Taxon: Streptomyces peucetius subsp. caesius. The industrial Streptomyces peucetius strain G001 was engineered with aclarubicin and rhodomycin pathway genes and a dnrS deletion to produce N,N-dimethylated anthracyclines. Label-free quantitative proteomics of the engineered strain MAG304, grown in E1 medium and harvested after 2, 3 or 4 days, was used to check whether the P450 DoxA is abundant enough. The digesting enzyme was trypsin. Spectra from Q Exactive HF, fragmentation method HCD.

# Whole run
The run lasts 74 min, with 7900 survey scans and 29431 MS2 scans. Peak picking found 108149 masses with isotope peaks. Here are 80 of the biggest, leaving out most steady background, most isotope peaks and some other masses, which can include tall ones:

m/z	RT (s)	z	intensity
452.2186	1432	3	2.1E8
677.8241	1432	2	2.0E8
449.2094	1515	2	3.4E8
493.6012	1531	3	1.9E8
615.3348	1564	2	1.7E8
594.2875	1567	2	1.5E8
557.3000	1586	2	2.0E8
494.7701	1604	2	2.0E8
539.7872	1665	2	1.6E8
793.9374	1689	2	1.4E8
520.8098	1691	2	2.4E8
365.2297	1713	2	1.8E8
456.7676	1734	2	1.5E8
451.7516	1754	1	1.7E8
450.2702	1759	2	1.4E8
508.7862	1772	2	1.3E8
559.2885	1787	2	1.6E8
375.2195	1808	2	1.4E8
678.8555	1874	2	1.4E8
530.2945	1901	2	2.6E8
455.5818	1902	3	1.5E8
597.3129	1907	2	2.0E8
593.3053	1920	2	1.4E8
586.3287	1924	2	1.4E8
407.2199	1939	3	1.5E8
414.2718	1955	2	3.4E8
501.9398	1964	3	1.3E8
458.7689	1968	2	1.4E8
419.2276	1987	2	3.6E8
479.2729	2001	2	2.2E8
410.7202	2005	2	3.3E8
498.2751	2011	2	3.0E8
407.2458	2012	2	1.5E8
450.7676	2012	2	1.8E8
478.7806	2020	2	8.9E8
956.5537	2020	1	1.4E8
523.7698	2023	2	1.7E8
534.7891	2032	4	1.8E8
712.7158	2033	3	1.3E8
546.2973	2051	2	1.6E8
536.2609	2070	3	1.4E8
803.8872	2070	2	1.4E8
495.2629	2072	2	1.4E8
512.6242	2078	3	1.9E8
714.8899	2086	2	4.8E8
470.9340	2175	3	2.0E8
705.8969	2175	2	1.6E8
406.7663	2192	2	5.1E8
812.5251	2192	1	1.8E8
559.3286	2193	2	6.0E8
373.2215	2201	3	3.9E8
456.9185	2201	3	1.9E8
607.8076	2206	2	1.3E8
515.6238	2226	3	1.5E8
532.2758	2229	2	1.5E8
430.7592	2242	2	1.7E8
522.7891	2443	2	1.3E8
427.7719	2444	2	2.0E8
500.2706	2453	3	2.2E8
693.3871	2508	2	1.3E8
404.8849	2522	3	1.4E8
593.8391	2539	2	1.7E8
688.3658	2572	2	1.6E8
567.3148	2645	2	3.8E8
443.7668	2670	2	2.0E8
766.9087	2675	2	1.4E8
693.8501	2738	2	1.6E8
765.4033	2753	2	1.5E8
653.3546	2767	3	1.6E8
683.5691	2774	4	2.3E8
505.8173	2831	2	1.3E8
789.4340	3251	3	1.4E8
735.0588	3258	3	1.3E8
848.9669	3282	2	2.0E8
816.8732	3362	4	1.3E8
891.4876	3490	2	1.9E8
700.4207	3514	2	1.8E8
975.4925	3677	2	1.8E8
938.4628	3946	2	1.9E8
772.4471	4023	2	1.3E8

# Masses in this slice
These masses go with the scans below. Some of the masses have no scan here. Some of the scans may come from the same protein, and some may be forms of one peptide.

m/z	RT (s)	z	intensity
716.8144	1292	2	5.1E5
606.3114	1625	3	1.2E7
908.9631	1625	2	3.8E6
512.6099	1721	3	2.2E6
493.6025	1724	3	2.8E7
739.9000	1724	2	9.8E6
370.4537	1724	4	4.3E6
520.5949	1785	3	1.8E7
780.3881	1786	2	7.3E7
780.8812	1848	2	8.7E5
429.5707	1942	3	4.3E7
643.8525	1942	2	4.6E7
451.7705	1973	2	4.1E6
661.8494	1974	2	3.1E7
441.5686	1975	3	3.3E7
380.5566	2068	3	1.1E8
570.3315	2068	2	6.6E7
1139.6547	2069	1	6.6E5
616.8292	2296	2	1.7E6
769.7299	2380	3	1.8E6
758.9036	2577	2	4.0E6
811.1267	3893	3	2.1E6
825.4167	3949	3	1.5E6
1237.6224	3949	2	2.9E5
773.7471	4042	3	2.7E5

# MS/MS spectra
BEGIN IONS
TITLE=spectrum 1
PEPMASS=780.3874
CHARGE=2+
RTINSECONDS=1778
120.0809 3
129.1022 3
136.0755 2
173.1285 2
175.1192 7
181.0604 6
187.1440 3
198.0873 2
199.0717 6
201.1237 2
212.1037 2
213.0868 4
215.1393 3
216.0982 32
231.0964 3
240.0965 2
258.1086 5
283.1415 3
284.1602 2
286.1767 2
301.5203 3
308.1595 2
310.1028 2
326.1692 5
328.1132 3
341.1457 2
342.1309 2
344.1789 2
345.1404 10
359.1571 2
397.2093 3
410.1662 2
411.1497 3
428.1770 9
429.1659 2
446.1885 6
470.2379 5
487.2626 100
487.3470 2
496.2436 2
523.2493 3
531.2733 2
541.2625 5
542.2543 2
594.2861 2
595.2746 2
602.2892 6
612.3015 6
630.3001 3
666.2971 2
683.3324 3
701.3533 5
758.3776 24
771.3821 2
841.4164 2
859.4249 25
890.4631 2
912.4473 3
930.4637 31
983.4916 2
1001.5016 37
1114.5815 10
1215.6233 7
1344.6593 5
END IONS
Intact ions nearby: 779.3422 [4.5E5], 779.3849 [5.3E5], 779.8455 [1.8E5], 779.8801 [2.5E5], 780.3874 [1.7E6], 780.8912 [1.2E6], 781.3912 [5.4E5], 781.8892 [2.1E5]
Match: SQETLAATGVDPNTR (confident)
Source protein: Small ribosomal subunit protein uS13 (rpsM, A0ABY6IA36)
Identified fragments: 175.1192 y1, 187.1440 internal-TL-CO, 198.0873 b2-H2O, 199.0717 b2-NH3, 212.1037 internal-PN, 213.0868 internal-DP, 215.1393 internal-TL, 216.0982 b2, 231.0964 internal-ET, 240.0965 internal-QE-H2O, 258.1086 internal-QE, 286.1767 internal-TLA, 326.1692 internal-ETL-H2O, 328.1132 b3-NH3, 341.1457 internal-QET-H2O, 344.1789 internal-ETL, 345.1404 b3, 359.1571 internal-QET, 428.1770 b4-H2O, 429.1659 b4-NH3, 446.1885 b4, 470.2379 y4-NH3, 487.2626 y4, 541.2625 b5-H2O, 602.2892 y5, 612.3015 b6-H2O, 683.3324 b7-H2O, 701.3533 b7, 758.3776 y7, 771.3821 precursor-H2O^2, 859.4249 b9, 912.4473 y9-H2O, 930.4637 y9, 983.4916 y10-H2O, 1001.5016 y10, 1114.5815 y11, 1215.6233 y12

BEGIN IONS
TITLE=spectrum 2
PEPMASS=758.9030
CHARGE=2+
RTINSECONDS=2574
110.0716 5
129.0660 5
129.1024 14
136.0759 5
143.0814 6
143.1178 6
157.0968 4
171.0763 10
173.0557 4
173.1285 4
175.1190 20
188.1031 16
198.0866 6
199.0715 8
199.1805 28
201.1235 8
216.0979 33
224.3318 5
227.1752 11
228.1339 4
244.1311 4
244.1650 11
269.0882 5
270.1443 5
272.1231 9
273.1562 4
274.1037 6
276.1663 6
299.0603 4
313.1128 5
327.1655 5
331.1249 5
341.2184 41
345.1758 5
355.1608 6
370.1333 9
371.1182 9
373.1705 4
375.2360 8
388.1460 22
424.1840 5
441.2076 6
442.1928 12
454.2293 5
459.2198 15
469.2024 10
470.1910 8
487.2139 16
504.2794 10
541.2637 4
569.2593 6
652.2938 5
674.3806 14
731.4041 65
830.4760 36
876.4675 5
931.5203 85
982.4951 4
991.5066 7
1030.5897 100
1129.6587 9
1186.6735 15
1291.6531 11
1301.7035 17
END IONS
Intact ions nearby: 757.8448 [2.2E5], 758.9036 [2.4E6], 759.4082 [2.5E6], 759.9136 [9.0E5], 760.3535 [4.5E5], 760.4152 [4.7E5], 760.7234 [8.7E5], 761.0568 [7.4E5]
Match: NTDGVVTVGGLEVTR (likely); NTDGVVTVGGIEVTR (unlikely)
I/L variants: identical fragment masses.
Source protein: Diaminopimelate decarboxylase (lysA, A0ABY6IBM5)
Identified fragments for the leading candidate: 129.1024 internal-GV-CO, 157.0968 internal-GV, 173.0557 internal-DG, 173.1285 internal-VT-CO, 175.1190 y1, 188.1031 a2, 198.0866 b2-H2O, 199.0715 b2-NH3, 201.1235 internal-VT, 216.0979 b2, 228.1339 internal-GGL, 272.1231 internal-DGV, 274.1037 internal-TDG, 276.1663 y2, 313.1128 b3-H2O, 331.1249 b3, 370.1333 b4-H2O, 371.1182 b4-NH3, 373.1705 internal-TDGV, 375.2360 y3, 388.1460 b4, 459.2198 a5, 469.2024 b5-H2O, 470.1910 b5-NH3, 487.2139 b5, 504.2794 y4, 569.2593 b6-NH3, 674.3806 y6, 731.4041 y7, 830.4760 y8, 931.5203 y9, 1030.5897 y10, 1129.6587 y11, 1186.6735 y12, 1301.7035 y13

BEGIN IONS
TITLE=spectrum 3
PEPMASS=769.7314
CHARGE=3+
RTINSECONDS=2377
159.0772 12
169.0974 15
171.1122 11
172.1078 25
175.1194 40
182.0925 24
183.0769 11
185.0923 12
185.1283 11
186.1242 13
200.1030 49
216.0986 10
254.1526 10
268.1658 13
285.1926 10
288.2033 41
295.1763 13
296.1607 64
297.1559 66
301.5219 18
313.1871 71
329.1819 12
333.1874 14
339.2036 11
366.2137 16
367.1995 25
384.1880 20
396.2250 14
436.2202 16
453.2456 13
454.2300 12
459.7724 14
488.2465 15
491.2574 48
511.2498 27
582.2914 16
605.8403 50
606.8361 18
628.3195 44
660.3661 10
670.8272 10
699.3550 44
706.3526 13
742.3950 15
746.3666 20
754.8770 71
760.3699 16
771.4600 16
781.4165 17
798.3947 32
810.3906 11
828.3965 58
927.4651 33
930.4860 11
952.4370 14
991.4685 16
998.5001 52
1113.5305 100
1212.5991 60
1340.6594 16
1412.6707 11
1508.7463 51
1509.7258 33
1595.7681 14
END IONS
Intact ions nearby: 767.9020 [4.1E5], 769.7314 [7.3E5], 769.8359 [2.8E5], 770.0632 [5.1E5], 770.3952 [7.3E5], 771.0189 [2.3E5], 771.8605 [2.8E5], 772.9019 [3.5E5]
Match: QALASAGLSPAQVDAVEAHGTGTR (confident)
Identified fragments: 159.0772 internal-AS, 169.0974 internal-PA, 171.1122 internal-GL, 172.1078 a2, 175.1194 y1, 182.0925 b2-H2O, 183.0769 b2-NH3, 185.0923 internal-SP, 185.1283 internal-AL, 200.1030 b2, 216.0986 internal-SAG, 285.1926 a3, 295.1763 b3-H2O, 296.1607 b3-NH3, 297.1559 internal-PAQ, 313.1871 b3, 329.1819 internal-SAGL, 333.1874 y3, 366.2137 b4-H2O, 367.1995 b4-NH3, 384.1880 internal-SPAQ, 396.2250 internal-PAQV, 453.2456 b5-H2O, 454.2300 b5-NH3, 491.2574 y5, 511.2498 internal-PAQVD, 582.2914 b7-NH3, 628.3195 y6, 670.8272 y13^2, 699.3550 y7, 706.3526 y14^2, 746.3666 y15-NH3^2, 754.8770 y15^2, 781.4165 b9-H2O, 798.3947 y16^2, 810.3906 y8-H2O, 828.3965 y8, 927.4651 y9, 998.5001 y10, 1113.5305 y11, 1212.5991 y12, 1340.6594 y13, 1508.7463 y15, 1595.7681 y16

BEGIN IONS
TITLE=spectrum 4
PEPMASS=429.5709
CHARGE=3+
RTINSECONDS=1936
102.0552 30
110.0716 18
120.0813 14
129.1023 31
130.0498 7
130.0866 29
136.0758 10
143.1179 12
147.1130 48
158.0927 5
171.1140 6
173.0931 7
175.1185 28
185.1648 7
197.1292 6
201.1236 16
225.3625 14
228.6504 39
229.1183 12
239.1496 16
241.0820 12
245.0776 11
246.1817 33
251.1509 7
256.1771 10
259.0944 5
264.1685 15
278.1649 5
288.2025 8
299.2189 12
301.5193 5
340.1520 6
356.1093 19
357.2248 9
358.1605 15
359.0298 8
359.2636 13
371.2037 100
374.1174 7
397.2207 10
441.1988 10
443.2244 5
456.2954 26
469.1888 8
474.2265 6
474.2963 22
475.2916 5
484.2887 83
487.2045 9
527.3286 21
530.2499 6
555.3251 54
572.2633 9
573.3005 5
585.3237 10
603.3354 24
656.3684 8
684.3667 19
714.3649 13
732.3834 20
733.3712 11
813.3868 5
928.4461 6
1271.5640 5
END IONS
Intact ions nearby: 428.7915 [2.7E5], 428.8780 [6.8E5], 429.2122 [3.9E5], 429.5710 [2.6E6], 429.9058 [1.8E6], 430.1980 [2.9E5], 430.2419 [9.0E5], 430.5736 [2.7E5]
Match: VRDLAEEDLVK (confident)
Source protein: Small ribosomal subunit protein uS13 (rpsM, A0ABY6IA36)
Identified fragments: 102.0552 E immonium, 129.1023 y1-H2O, 130.0866 y1-NH3, 147.1130 y1, 201.1236 internal-DL-CO, 229.1183 internal-DL, 239.1496 b2-NH3, 241.0820 internal-EE-H2O, 245.0776 internal-ED, 246.1817 y2, 256.1771 b2, 259.0944 internal-EE, 278.1649 b5^2, 340.1520 internal-EDL-H2O, 356.1093 internal-EED-H2O, 358.1605 internal-EDL, 359.2636 y3, 371.2037 b3, 374.1174 internal-EED, 456.2954 a4, 474.2963 y4, 484.2887 b4, 487.2045 internal-EEDL, 527.3286 a5, 555.3251 b5, 585.3237 y5-H2O, 603.3354 y5, 684.3667 b6, 714.3649 y6-H2O, 732.3834 y6, 928.4461 b8

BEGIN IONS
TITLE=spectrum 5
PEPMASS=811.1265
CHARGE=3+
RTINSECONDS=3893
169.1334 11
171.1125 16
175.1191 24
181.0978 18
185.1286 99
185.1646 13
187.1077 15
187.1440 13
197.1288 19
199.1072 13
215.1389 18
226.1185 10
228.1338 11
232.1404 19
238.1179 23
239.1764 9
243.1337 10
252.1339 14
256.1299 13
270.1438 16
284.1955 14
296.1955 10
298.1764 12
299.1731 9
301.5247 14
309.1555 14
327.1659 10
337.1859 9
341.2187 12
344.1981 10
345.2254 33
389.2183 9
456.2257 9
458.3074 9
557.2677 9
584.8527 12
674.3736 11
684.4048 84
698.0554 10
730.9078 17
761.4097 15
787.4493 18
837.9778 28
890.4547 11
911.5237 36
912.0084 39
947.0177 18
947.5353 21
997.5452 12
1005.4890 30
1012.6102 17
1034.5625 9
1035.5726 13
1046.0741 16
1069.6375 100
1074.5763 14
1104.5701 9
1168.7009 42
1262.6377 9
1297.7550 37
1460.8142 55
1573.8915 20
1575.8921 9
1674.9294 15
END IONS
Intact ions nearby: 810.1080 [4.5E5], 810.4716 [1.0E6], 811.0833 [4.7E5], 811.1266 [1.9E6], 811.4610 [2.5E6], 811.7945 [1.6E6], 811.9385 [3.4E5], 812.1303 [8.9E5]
Match: AIVGPTAFTLYEVGTVKPLEGLR (confident)
Source protein: Diaminopimelate decarboxylase (lysA, A0ABY6IBM5)
Identified fragments: 171.1125 internal-GL, 175.1191 y1, 181.0978 internal-PT-H2O, 185.1286 b2, 187.1440 internal-TL-CO, 197.1288 internal-TL-H2O, 199.1072 internal-PT, 215.1389 internal-TL, 238.1179 internal-GPT-H2O, 243.1337 internal-LE, 252.1339 internal-PTA-H2O, 256.1299 internal-GPT, 270.1438 internal-PTA, 284.1955 b3, 327.1659 internal-GPTA, 341.2187 b4, 345.2254 y3, 584.8527 y11^2, 684.4048 y6, 730.9078 y13^2, 787.4493 y14^2, 837.9778 y15^2, 911.5237 y16^2, 947.0177 y17^2, 997.5452 y18^2, 1012.6102 y9, 1035.5726 b20-NH3^2, 1046.0741 y19^2, 1069.6375 y10, 1074.5763 y20^2, 1168.7009 y11, 1297.7550 y12, 1460.8142 y13, 1573.8915 y14, 1674.9294 y15
Likely also present: SVLESVEPVVEGTVDESSEIIGR, charge 3, m/z 810.75; its peaks: 187.1077 b2, 232.1404 y2, 458.3074 y4, 761.4097 y7, 890.4547 y8, 1005.4890 y9

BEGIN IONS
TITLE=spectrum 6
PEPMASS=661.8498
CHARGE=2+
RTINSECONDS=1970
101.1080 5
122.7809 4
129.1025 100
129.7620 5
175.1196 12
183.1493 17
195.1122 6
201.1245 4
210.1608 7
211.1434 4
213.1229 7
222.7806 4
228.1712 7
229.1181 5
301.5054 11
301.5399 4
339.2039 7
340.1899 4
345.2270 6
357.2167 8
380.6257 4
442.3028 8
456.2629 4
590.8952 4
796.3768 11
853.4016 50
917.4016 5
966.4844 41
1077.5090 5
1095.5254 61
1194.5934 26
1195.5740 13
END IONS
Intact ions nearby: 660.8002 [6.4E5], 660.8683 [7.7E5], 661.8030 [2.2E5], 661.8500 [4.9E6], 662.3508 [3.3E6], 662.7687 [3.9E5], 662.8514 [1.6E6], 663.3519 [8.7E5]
Match: KVEIGC[+57.0215]YQGLR (confident)
Source protein: Small ribosomal subunit protein uS13 (rpsM, A0ABY6IA36)
Identified fragments: 101.1080 a1, 175.1196 y1, 201.1245 internal-VE-CO, 210.1608 b2-H2O, 211.1434 b2-NH3, 228.1712 b2, 229.1181 internal-VE, 339.2039 b3-H2O, 340.1899 b3-NH3, 345.2270 y3, 357.2167 b3, 456.2629 y4-NH3, 796.3768 y6, 853.4016 y7, 966.4844 y8, 1077.5090 y9-H2O, 1095.5254 y9, 1194.5934 y10

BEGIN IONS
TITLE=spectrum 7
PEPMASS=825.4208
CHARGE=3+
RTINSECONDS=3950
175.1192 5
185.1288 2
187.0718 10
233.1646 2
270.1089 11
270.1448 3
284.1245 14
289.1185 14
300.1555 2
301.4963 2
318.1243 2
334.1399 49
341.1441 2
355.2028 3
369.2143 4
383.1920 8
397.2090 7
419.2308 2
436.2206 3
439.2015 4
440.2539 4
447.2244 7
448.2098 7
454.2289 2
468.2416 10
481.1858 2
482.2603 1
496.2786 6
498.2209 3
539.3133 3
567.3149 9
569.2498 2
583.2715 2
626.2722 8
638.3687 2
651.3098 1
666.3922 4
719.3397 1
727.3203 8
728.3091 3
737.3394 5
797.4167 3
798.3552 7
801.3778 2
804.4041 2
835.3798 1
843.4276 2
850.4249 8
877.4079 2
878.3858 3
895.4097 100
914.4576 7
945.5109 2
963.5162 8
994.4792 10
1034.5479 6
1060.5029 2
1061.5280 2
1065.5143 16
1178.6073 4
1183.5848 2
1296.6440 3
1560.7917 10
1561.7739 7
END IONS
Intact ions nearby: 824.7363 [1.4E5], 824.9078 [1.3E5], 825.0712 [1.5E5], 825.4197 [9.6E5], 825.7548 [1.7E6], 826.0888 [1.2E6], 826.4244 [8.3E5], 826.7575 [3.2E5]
Match: DAFLPADLAPGDLIAVPATGAYC[+57.0215]R (confident)
Source protein: Diaminopimelate decarboxylase (lysA, A0ABY6IBM5)
Identified fragments: 175.1192 y1, 185.1288 internal-LA, 187.0718 b2, 270.1089 internal-PGD, 270.1448 internal-PAT, 284.1245 internal-PAD, 300.1555 internal-ADL, 318.1243 y2-NH3, 334.1399 b3, 341.1441 internal-APGD, 369.2143 internal-VPAT, 383.1920 internal-PGDL, 397.2090 internal-LPAD, 419.2308 a4, 439.2015 y8-H2O^2, 447.2244 b4, 448.2098 y8^2, 481.1858 y3-NH3, 496.2786 internal-PGDLI, 567.3149 internal-PGDLIA, 569.2498 y4, 626.2722 y5, 727.3203 y6, 798.3552 y7, 843.4276 b8, 877.4079 y8-H2O, 878.3858 y8-NH3, 895.4097 y8, 914.4576 b9, 994.4792 y9, 1065.5143 y10, 1178.6073 y11, 1296.6440 b13, 1560.7917 y15

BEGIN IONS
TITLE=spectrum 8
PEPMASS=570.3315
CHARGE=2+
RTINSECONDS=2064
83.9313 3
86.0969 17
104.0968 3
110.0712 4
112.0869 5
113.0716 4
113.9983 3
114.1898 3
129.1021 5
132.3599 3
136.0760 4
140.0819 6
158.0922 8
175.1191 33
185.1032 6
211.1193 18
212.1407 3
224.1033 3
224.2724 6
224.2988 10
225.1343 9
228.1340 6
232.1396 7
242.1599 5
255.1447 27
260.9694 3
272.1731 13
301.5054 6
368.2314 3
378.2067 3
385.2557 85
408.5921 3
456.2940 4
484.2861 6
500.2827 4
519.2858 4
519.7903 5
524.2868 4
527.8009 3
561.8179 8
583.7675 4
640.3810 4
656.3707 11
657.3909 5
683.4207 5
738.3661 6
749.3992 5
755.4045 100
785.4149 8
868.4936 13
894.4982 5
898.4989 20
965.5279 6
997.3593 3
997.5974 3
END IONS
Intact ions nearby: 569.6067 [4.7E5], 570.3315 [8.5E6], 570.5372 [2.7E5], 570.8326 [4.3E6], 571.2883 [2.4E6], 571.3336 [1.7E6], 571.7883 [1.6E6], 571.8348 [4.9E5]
Match: AR[+14.0157]LEGVDLPR (probable)
Source protein: Small ribosomal subunit protein uS13 (rpsM, A0ABY6IA36)
Identified fragments: 86.0969 L/I immonium, 112.0869 R-NH3 immonium, 158.0922 y1-NH3, 175.1191 y1, 225.1343 b2-NH3, 242.1599 b2, 255.1447 y2-NH3, 272.1731 y2, 368.2314 y3-NH3, 378.2067 b7^2, 385.2557 y3, 456.2940 a4, 484.2861 b4, 500.2827 y4, 524.2868 b5-NH3, 561.8179 precursor-NH3^2, 640.3810 b6, 656.3707 y6, 738.3661 b7-NH3, 755.4045 b7, 785.4149 y7, 868.4936 b8, 898.4989 y8, 965.5279 b9

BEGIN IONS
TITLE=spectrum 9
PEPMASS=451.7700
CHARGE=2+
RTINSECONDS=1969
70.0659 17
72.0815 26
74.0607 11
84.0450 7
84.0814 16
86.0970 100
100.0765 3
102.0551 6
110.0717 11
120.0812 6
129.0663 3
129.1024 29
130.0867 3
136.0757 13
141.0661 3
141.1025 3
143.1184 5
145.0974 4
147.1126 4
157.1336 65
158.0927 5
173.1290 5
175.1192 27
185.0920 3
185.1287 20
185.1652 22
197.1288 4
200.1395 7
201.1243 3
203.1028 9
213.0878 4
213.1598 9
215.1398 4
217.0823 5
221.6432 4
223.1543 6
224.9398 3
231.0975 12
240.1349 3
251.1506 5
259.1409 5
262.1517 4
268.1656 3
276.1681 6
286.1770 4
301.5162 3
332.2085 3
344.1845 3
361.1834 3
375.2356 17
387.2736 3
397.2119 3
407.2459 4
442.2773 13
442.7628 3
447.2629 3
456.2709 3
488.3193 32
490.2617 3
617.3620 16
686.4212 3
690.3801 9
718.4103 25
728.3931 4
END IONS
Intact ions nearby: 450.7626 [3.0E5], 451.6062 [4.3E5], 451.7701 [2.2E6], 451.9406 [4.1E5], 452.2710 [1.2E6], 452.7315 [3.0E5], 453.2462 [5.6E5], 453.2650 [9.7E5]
Match: ALTEIVTR (confident)
Source protein: Diaminopimelate decarboxylase (lysA, A0ABY6IBM5)
Identified fragments: 72.0815 V immonium, 74.0607 T immonium, 84.0450 E-H2O immonium, 86.0970 L/I immonium, 102.0551 E immonium, 157.1336 a2, 158.0927 y1-NH3, 173.1290 internal-VT-CO, 175.1192 y1, 185.1287 b2, 185.1652 internal-IV-CO, 197.1288 internal-LT-H2O, 201.1243 internal-VT, 203.1028 internal-TE-CO, 213.0878 internal-TE-H2O, 213.1598 internal-IV, 215.1398 internal-LT, 231.0975 internal-TE, 259.1409 y2-NH3, 268.1656 b3-H2O, 276.1681 y2, 286.1770 b3, 344.1845 internal-LTE, 375.2356 y3, 397.2119 b4-H2O, 407.2459 y7-H2O^2, 442.7628 precursor-H2O^2, 488.3193 y4, 617.3620 y5, 718.4103 y6

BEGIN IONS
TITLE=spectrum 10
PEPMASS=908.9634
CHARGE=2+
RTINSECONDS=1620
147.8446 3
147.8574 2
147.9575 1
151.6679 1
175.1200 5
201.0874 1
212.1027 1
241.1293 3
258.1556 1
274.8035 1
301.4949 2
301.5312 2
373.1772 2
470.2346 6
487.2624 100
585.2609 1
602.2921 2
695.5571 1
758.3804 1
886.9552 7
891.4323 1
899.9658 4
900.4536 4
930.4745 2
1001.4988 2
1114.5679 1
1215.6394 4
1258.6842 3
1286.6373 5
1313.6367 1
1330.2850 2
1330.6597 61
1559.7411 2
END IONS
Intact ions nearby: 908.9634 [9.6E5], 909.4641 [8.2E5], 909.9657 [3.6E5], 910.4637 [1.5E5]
Against scan 1, the neutral mass is about 257.15 Da heavier. Shared peaks include that scan's y1, y4, y7, y9, y10 and y11. Moved by the same mass: scan 1's b3 to 602.2921 (b5 here).
Match: TRSQETLAATGVDPNTR (confident)
Source protein: Small ribosomal subunit protein uS13 (rpsM, A0ABY6IA36)
Identified fragments: 175.1200 y1, 212.1027 internal-PN, 241.1293 b2-NH3, 258.1556 b2, 373.1772 y3-NH3, 470.2346 y4-NH3, 487.2624 y4, 585.2609 b5-NH3, 602.2921 b5, 758.3804 y7, 899.9658 precursor-H2O^2, 900.4536 precursor-NH3^2, 930.4745 y9, 1001.4988 y10, 1114.5679 y11, 1215.6394 b12, 1313.6367 b13-NH3, 1330.6597 b13, 1559.7411 y15

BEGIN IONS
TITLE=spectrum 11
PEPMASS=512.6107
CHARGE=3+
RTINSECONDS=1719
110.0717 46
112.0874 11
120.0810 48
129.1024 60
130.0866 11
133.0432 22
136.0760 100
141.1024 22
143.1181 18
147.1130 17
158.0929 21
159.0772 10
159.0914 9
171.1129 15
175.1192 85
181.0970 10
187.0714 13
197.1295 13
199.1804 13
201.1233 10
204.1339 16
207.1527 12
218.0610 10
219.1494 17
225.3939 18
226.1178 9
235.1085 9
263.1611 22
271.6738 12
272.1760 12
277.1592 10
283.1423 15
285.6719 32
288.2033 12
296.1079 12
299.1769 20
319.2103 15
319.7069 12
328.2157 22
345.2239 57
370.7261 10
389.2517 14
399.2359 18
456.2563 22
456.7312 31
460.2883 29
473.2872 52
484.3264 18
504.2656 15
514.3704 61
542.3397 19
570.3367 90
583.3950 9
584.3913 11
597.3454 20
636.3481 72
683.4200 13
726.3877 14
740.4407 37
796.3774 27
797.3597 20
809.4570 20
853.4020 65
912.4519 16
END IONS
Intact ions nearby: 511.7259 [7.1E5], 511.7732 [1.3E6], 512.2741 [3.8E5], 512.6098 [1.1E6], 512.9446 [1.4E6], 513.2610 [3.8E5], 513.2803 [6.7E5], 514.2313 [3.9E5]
Match: [+57.0215]-RKVEIGC[+57.0215]YQGLR (possible); RK[+57.0215]VEIGC[+57.0215]YQGLR (unlikely)
Positional isomers that this scan does not fully resolve.
Source protein: Small ribosomal subunit protein uS13 (rpsM, A0ABY6IA36), if the peptide is right
Identified fragments for the leading candidate: 112.0874 R-NH3 immonium, 133.0432 C(cam) immonium, 136.0760 Y immonium, 143.1181 internal-IG-CO, 158.0929 y1-NH3, 171.1129 internal-IG, 175.1192 y1, 218.0610 internal-GC[+57.0215], 277.1592 b4-NH3^2, 285.6719 b4^2, 288.2033 y2, 345.2239 y3, 370.7261 b6^2, 456.2563 y4-NH3, 473.2872 y4, 542.3397 a4, 570.3367 b4, 636.3481 y5, 683.4200 b5, 740.4407 b6, 796.3774 y6, 853.4020 y7

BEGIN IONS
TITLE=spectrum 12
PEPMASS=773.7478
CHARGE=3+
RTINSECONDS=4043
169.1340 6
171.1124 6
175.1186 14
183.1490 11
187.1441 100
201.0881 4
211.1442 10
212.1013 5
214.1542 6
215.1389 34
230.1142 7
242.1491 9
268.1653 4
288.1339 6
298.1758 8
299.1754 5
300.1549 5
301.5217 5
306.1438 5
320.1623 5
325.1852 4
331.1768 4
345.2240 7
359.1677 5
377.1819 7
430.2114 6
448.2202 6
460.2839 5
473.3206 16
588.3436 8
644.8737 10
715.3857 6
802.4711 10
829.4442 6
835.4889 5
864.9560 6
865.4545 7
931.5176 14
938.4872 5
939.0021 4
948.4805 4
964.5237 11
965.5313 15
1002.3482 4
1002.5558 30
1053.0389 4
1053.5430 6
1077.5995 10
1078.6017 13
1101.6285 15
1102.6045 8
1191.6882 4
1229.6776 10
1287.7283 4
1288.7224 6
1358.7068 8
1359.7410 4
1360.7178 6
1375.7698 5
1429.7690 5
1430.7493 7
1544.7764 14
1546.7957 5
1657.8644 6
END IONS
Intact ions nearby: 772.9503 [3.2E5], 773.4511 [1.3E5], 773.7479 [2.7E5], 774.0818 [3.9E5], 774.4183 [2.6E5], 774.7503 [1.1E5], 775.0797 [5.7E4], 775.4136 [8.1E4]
Match: TLAGTFAIDAEQVAETIDKAVR (confident)
Identified fragments: 171.1124 internal-VA, 175.1186 y1, 187.1441 a2, 201.0881 internal-AE, 212.1013 internal-AGT-H2O, 215.1389 b2, 230.1142 internal-AGT, 242.1491 internal-LAG, 268.1653 b3-H2O, 288.1339 internal-GTF-H2O, 300.1549 internal-AID, 306.1438 internal-GTF, 320.1623 internal-TFA, 325.1852 b4-H2O, 345.2240 y3, 377.1819 internal-AGTF, 473.3206 y4, 588.3436 y5, 715.3857 y13^2, 802.4711 y7, 829.4442 y15^2, 864.9560 y16^2, 865.4545 y16^2 13C, 931.5176 y8, 938.4872 y17^2, 1002.5558 y9, 1053.0389 y20^2, 1053.5430 y20^2 13C, 1101.6285 y10, 1229.6776 y11, 1358.7068 y12, 1429.7690 y13, 1544.7764 y14, 1657.8644 y15

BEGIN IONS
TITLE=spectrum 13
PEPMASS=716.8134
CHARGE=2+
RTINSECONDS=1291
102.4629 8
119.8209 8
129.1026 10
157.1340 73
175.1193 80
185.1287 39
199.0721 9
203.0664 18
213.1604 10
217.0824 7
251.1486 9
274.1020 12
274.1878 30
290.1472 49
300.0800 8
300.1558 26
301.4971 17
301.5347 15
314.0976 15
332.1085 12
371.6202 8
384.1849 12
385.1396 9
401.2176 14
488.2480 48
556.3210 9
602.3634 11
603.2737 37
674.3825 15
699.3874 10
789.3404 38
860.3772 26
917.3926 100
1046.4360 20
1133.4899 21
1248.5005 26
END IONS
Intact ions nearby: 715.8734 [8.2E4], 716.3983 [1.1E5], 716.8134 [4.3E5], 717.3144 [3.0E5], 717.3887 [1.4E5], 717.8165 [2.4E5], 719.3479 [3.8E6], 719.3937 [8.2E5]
Match: ALDSEGAADDSPER (confident)
Identified fragments: 157.1340 a2, 175.1193 y1, 185.1287 b2, 199.0721 internal-SE-H2O, 203.0664 internal-DS, 217.0824 internal-SE, 274.1020 internal-SEG, 300.1558 b3, 314.0976 internal-DSE-H2O, 332.1085 internal-DSE, 384.1849 y3-NH3, 401.2176 y3, 488.2480 y4, 603.2737 y5, 789.3404 y7, 860.3772 y8, 917.3926 y9, 1046.4360 y10, 1248.5005 y12

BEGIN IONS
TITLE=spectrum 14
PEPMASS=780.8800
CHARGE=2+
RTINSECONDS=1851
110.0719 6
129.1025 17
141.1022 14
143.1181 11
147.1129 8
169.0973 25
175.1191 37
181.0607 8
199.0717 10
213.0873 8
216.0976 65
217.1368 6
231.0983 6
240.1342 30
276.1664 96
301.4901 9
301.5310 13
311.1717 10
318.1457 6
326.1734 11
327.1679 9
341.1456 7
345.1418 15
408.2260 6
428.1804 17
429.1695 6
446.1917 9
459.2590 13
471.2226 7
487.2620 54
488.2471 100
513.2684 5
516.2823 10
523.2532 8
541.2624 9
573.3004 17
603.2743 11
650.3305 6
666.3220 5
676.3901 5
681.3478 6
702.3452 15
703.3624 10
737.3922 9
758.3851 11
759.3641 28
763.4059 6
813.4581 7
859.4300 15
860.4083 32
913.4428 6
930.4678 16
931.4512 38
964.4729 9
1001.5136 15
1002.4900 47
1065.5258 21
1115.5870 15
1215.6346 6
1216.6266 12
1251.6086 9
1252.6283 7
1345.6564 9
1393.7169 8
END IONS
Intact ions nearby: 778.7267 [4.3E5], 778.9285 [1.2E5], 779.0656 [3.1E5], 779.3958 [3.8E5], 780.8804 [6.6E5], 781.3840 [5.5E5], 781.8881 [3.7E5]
Relative to scan 1, this peptide measures about 0.99 Da heavier. Recurring here: that scan's b2, b3, b4, b9 and y1. Moved by the same mass: that scan's y4 to 488.2471, y5 to 603.2743, y7 to 759.3641, y9 to 931.4512, y10 to 1002.4900.
Match: SQETLAATGVDPN[+0.9840]TR (confident)
Source protein: Small ribosomal subunit protein uS13 (rpsM, A0ABY6IA36)
Identified fragments: 175.1191 y1, 199.0717 b2-NH3, 213.0873 internal-DP, 216.0976 b2, 231.0983 internal-ET, 276.1664 y2, 345.1418 b3, 428.1804 b4-H2O, 429.1695 b4-NH3, 446.1917 b4, 471.2226 y4-NH3, 488.2471 y4, 541.2624 b5-H2O, 603.2743 y5, 702.3452 y6, 759.3641 y7, 859.4300 b9, 860.4083 y8, 913.4428 y9-H2O, 931.4512 y9, 1002.4900 y10, 1115.5870 y11, 1216.6266 y12, 1345.6564 y13

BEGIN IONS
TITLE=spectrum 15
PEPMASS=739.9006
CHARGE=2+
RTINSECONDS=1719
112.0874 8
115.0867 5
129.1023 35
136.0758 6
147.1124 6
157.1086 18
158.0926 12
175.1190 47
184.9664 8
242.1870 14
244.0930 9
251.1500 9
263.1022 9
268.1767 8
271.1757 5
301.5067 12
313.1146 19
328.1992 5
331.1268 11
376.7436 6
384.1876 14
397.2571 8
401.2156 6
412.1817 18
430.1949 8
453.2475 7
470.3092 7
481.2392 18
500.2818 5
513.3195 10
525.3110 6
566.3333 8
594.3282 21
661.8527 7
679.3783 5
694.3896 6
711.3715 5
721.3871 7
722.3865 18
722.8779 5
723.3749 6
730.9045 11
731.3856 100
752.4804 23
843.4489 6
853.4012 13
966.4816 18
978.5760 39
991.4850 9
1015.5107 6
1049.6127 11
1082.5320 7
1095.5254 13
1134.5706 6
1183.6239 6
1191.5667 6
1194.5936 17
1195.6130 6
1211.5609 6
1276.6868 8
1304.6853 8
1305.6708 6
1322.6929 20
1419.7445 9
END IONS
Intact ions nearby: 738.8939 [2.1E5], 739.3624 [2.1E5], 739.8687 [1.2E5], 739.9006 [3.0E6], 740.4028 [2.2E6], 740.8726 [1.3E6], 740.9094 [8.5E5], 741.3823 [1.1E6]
Relative to scan 6, the neutral mass is about 156.10 Da heavier. The peaks in common include scan 6's y1, y7, y8, y9 and y10. Shifted by that mass: that scan's b3 to 513.3195 (b4 here).
Match: RKVEIGC[+57.0215]YQGLR (confident)
Source protein: Small ribosomal subunit protein uS13 (rpsM, A0ABY6IA36)
Identified fragments: 112.0874 R-NH3 immonium, 136.0758 Y immonium, 157.1086 y1-H2O, 158.0926 y1-NH3, 175.1190 y1, 268.1767 b2-NH3, 271.1757 y2-NH3, 328.1992 y3-NH3, 513.3195 b4, 661.8527 y11^2, 731.3856 precursor-NH3^2, 843.4489 b7, 853.4012 y7, 966.4816 y8, 1095.5254 y9, 1134.5706 b9, 1194.5936 y10, 1276.6868 a11, 1304.6853 b11, 1305.6708 y11-NH3, 1322.6929 y11

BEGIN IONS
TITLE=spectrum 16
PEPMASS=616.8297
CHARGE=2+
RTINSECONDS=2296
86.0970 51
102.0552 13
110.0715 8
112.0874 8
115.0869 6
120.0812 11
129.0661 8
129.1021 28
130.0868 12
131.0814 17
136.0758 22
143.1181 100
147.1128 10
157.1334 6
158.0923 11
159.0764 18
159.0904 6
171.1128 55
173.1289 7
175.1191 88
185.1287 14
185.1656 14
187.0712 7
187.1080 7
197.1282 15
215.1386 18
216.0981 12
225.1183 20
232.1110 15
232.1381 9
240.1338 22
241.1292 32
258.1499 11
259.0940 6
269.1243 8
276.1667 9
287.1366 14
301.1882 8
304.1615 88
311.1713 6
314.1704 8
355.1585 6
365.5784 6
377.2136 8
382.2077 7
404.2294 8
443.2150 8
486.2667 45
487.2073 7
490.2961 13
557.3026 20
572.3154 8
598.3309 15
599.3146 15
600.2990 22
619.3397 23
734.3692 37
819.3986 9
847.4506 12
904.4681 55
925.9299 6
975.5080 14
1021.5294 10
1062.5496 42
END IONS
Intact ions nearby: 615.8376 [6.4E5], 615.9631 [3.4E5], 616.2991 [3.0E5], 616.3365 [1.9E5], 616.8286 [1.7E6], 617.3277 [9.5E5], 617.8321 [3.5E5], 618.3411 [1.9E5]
Match: AVSAGLDELTTR (confident)
Identified fragments: 86.0970 L/I immonium, 102.0552 E immonium, 112.0874 R-NH3 immonium, 129.0661 internal-AG, 131.0814 internal-SA-CO, 143.1181 a2, 158.0923 y1-NH3, 159.0764 internal-SA, 171.1128 b2, 175.1191 y1, 187.1080 internal-VS, 197.1282 internal-LT-H2O, 215.1386 internal-LT, 216.0981 internal-SAG, 240.1338 b3-H2O, 276.1667 y2, 311.1713 b4-H2O, 377.2136 y3, 490.2961 y4, 619.3397 y5, 734.3692 y6, 847.4506 y7, 904.4681 y8, 975.5080 y9, 1062.5496 y10

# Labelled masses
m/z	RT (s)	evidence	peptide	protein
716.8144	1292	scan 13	ALDSEGAADDSPER	-
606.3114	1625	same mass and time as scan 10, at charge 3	TRSQETLAATGVDPNTR	rpsM
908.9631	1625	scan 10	TRSQETLAATGVDPNTR	rpsM
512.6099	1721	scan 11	[+57.0215]-RKVEIGC[+57.0215]YQGLR (only a guess)	rpsM, if the peptide is right
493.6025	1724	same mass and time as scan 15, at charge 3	RKVEIGC[+57.0215]YQGLR	rpsM
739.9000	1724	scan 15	RKVEIGC[+57.0215]YQGLR	rpsM
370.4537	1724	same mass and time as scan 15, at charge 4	RKVEIGC[+57.0215]YQGLR	rpsM
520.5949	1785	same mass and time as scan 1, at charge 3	SQETLAATGVDPNTR	rpsM
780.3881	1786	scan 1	SQETLAATGVDPNTR	rpsM
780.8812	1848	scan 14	SQETLAATGVDPN[+0.9840]TR	rpsM
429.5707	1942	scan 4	VRDLAEEDLVK	rpsM
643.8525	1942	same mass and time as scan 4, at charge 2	VRDLAEEDLVK	rpsM
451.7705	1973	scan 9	ALTEIVTR	lysA
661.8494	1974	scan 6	KVEIGC[+57.0215]YQGLR	rpsM
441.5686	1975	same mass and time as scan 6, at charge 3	KVEIGC[+57.0215]YQGLR	rpsM
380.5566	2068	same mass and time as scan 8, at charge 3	AR[+14.0157]LEGVDLPR	rpsM
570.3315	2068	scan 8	AR[+14.0157]LEGVDLPR	rpsM
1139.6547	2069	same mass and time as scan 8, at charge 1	AR[+14.0157]LEGVDLPR	rpsM
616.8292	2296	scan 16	AVSAGLDELTTR	-
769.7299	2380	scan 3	QALASAGLSPAQVDAVEAHGTGTR	-
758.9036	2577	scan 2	NTDGVVTVGGLEVTR (I or L uncertain)	lysA
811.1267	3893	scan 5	AIVGPTAFTLYEVGTVKPLEGLR	lysA
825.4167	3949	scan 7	DAFLPADLAPGDLIAVPATGAYC[+57.0215]R	lysA
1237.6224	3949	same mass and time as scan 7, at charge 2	DAFLPADLAPGDLIAVPATGAYC[+57.0215]R	lysA
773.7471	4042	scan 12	TLAGTFAIDAEQVAETIDKAVR	-

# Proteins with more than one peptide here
- Scans 1, 4, 6, 8, 10, 14 and 15: 6 peptides of Small ribosomal subunit protein uS13 (rpsM, A0ABY6IA36). These scans cover residues 2-11, 28-55 and 80-91 of its 126 residues. Scan 11 may belong here too.
- Scans 2, 5, 7 and 9: 4 peptides of Diaminopimelate decarboxylase (lysA, A0ABY6IBM5). These scans cover residues 43-57, 298-305, 324-346 and 400-423 of its 463 residues.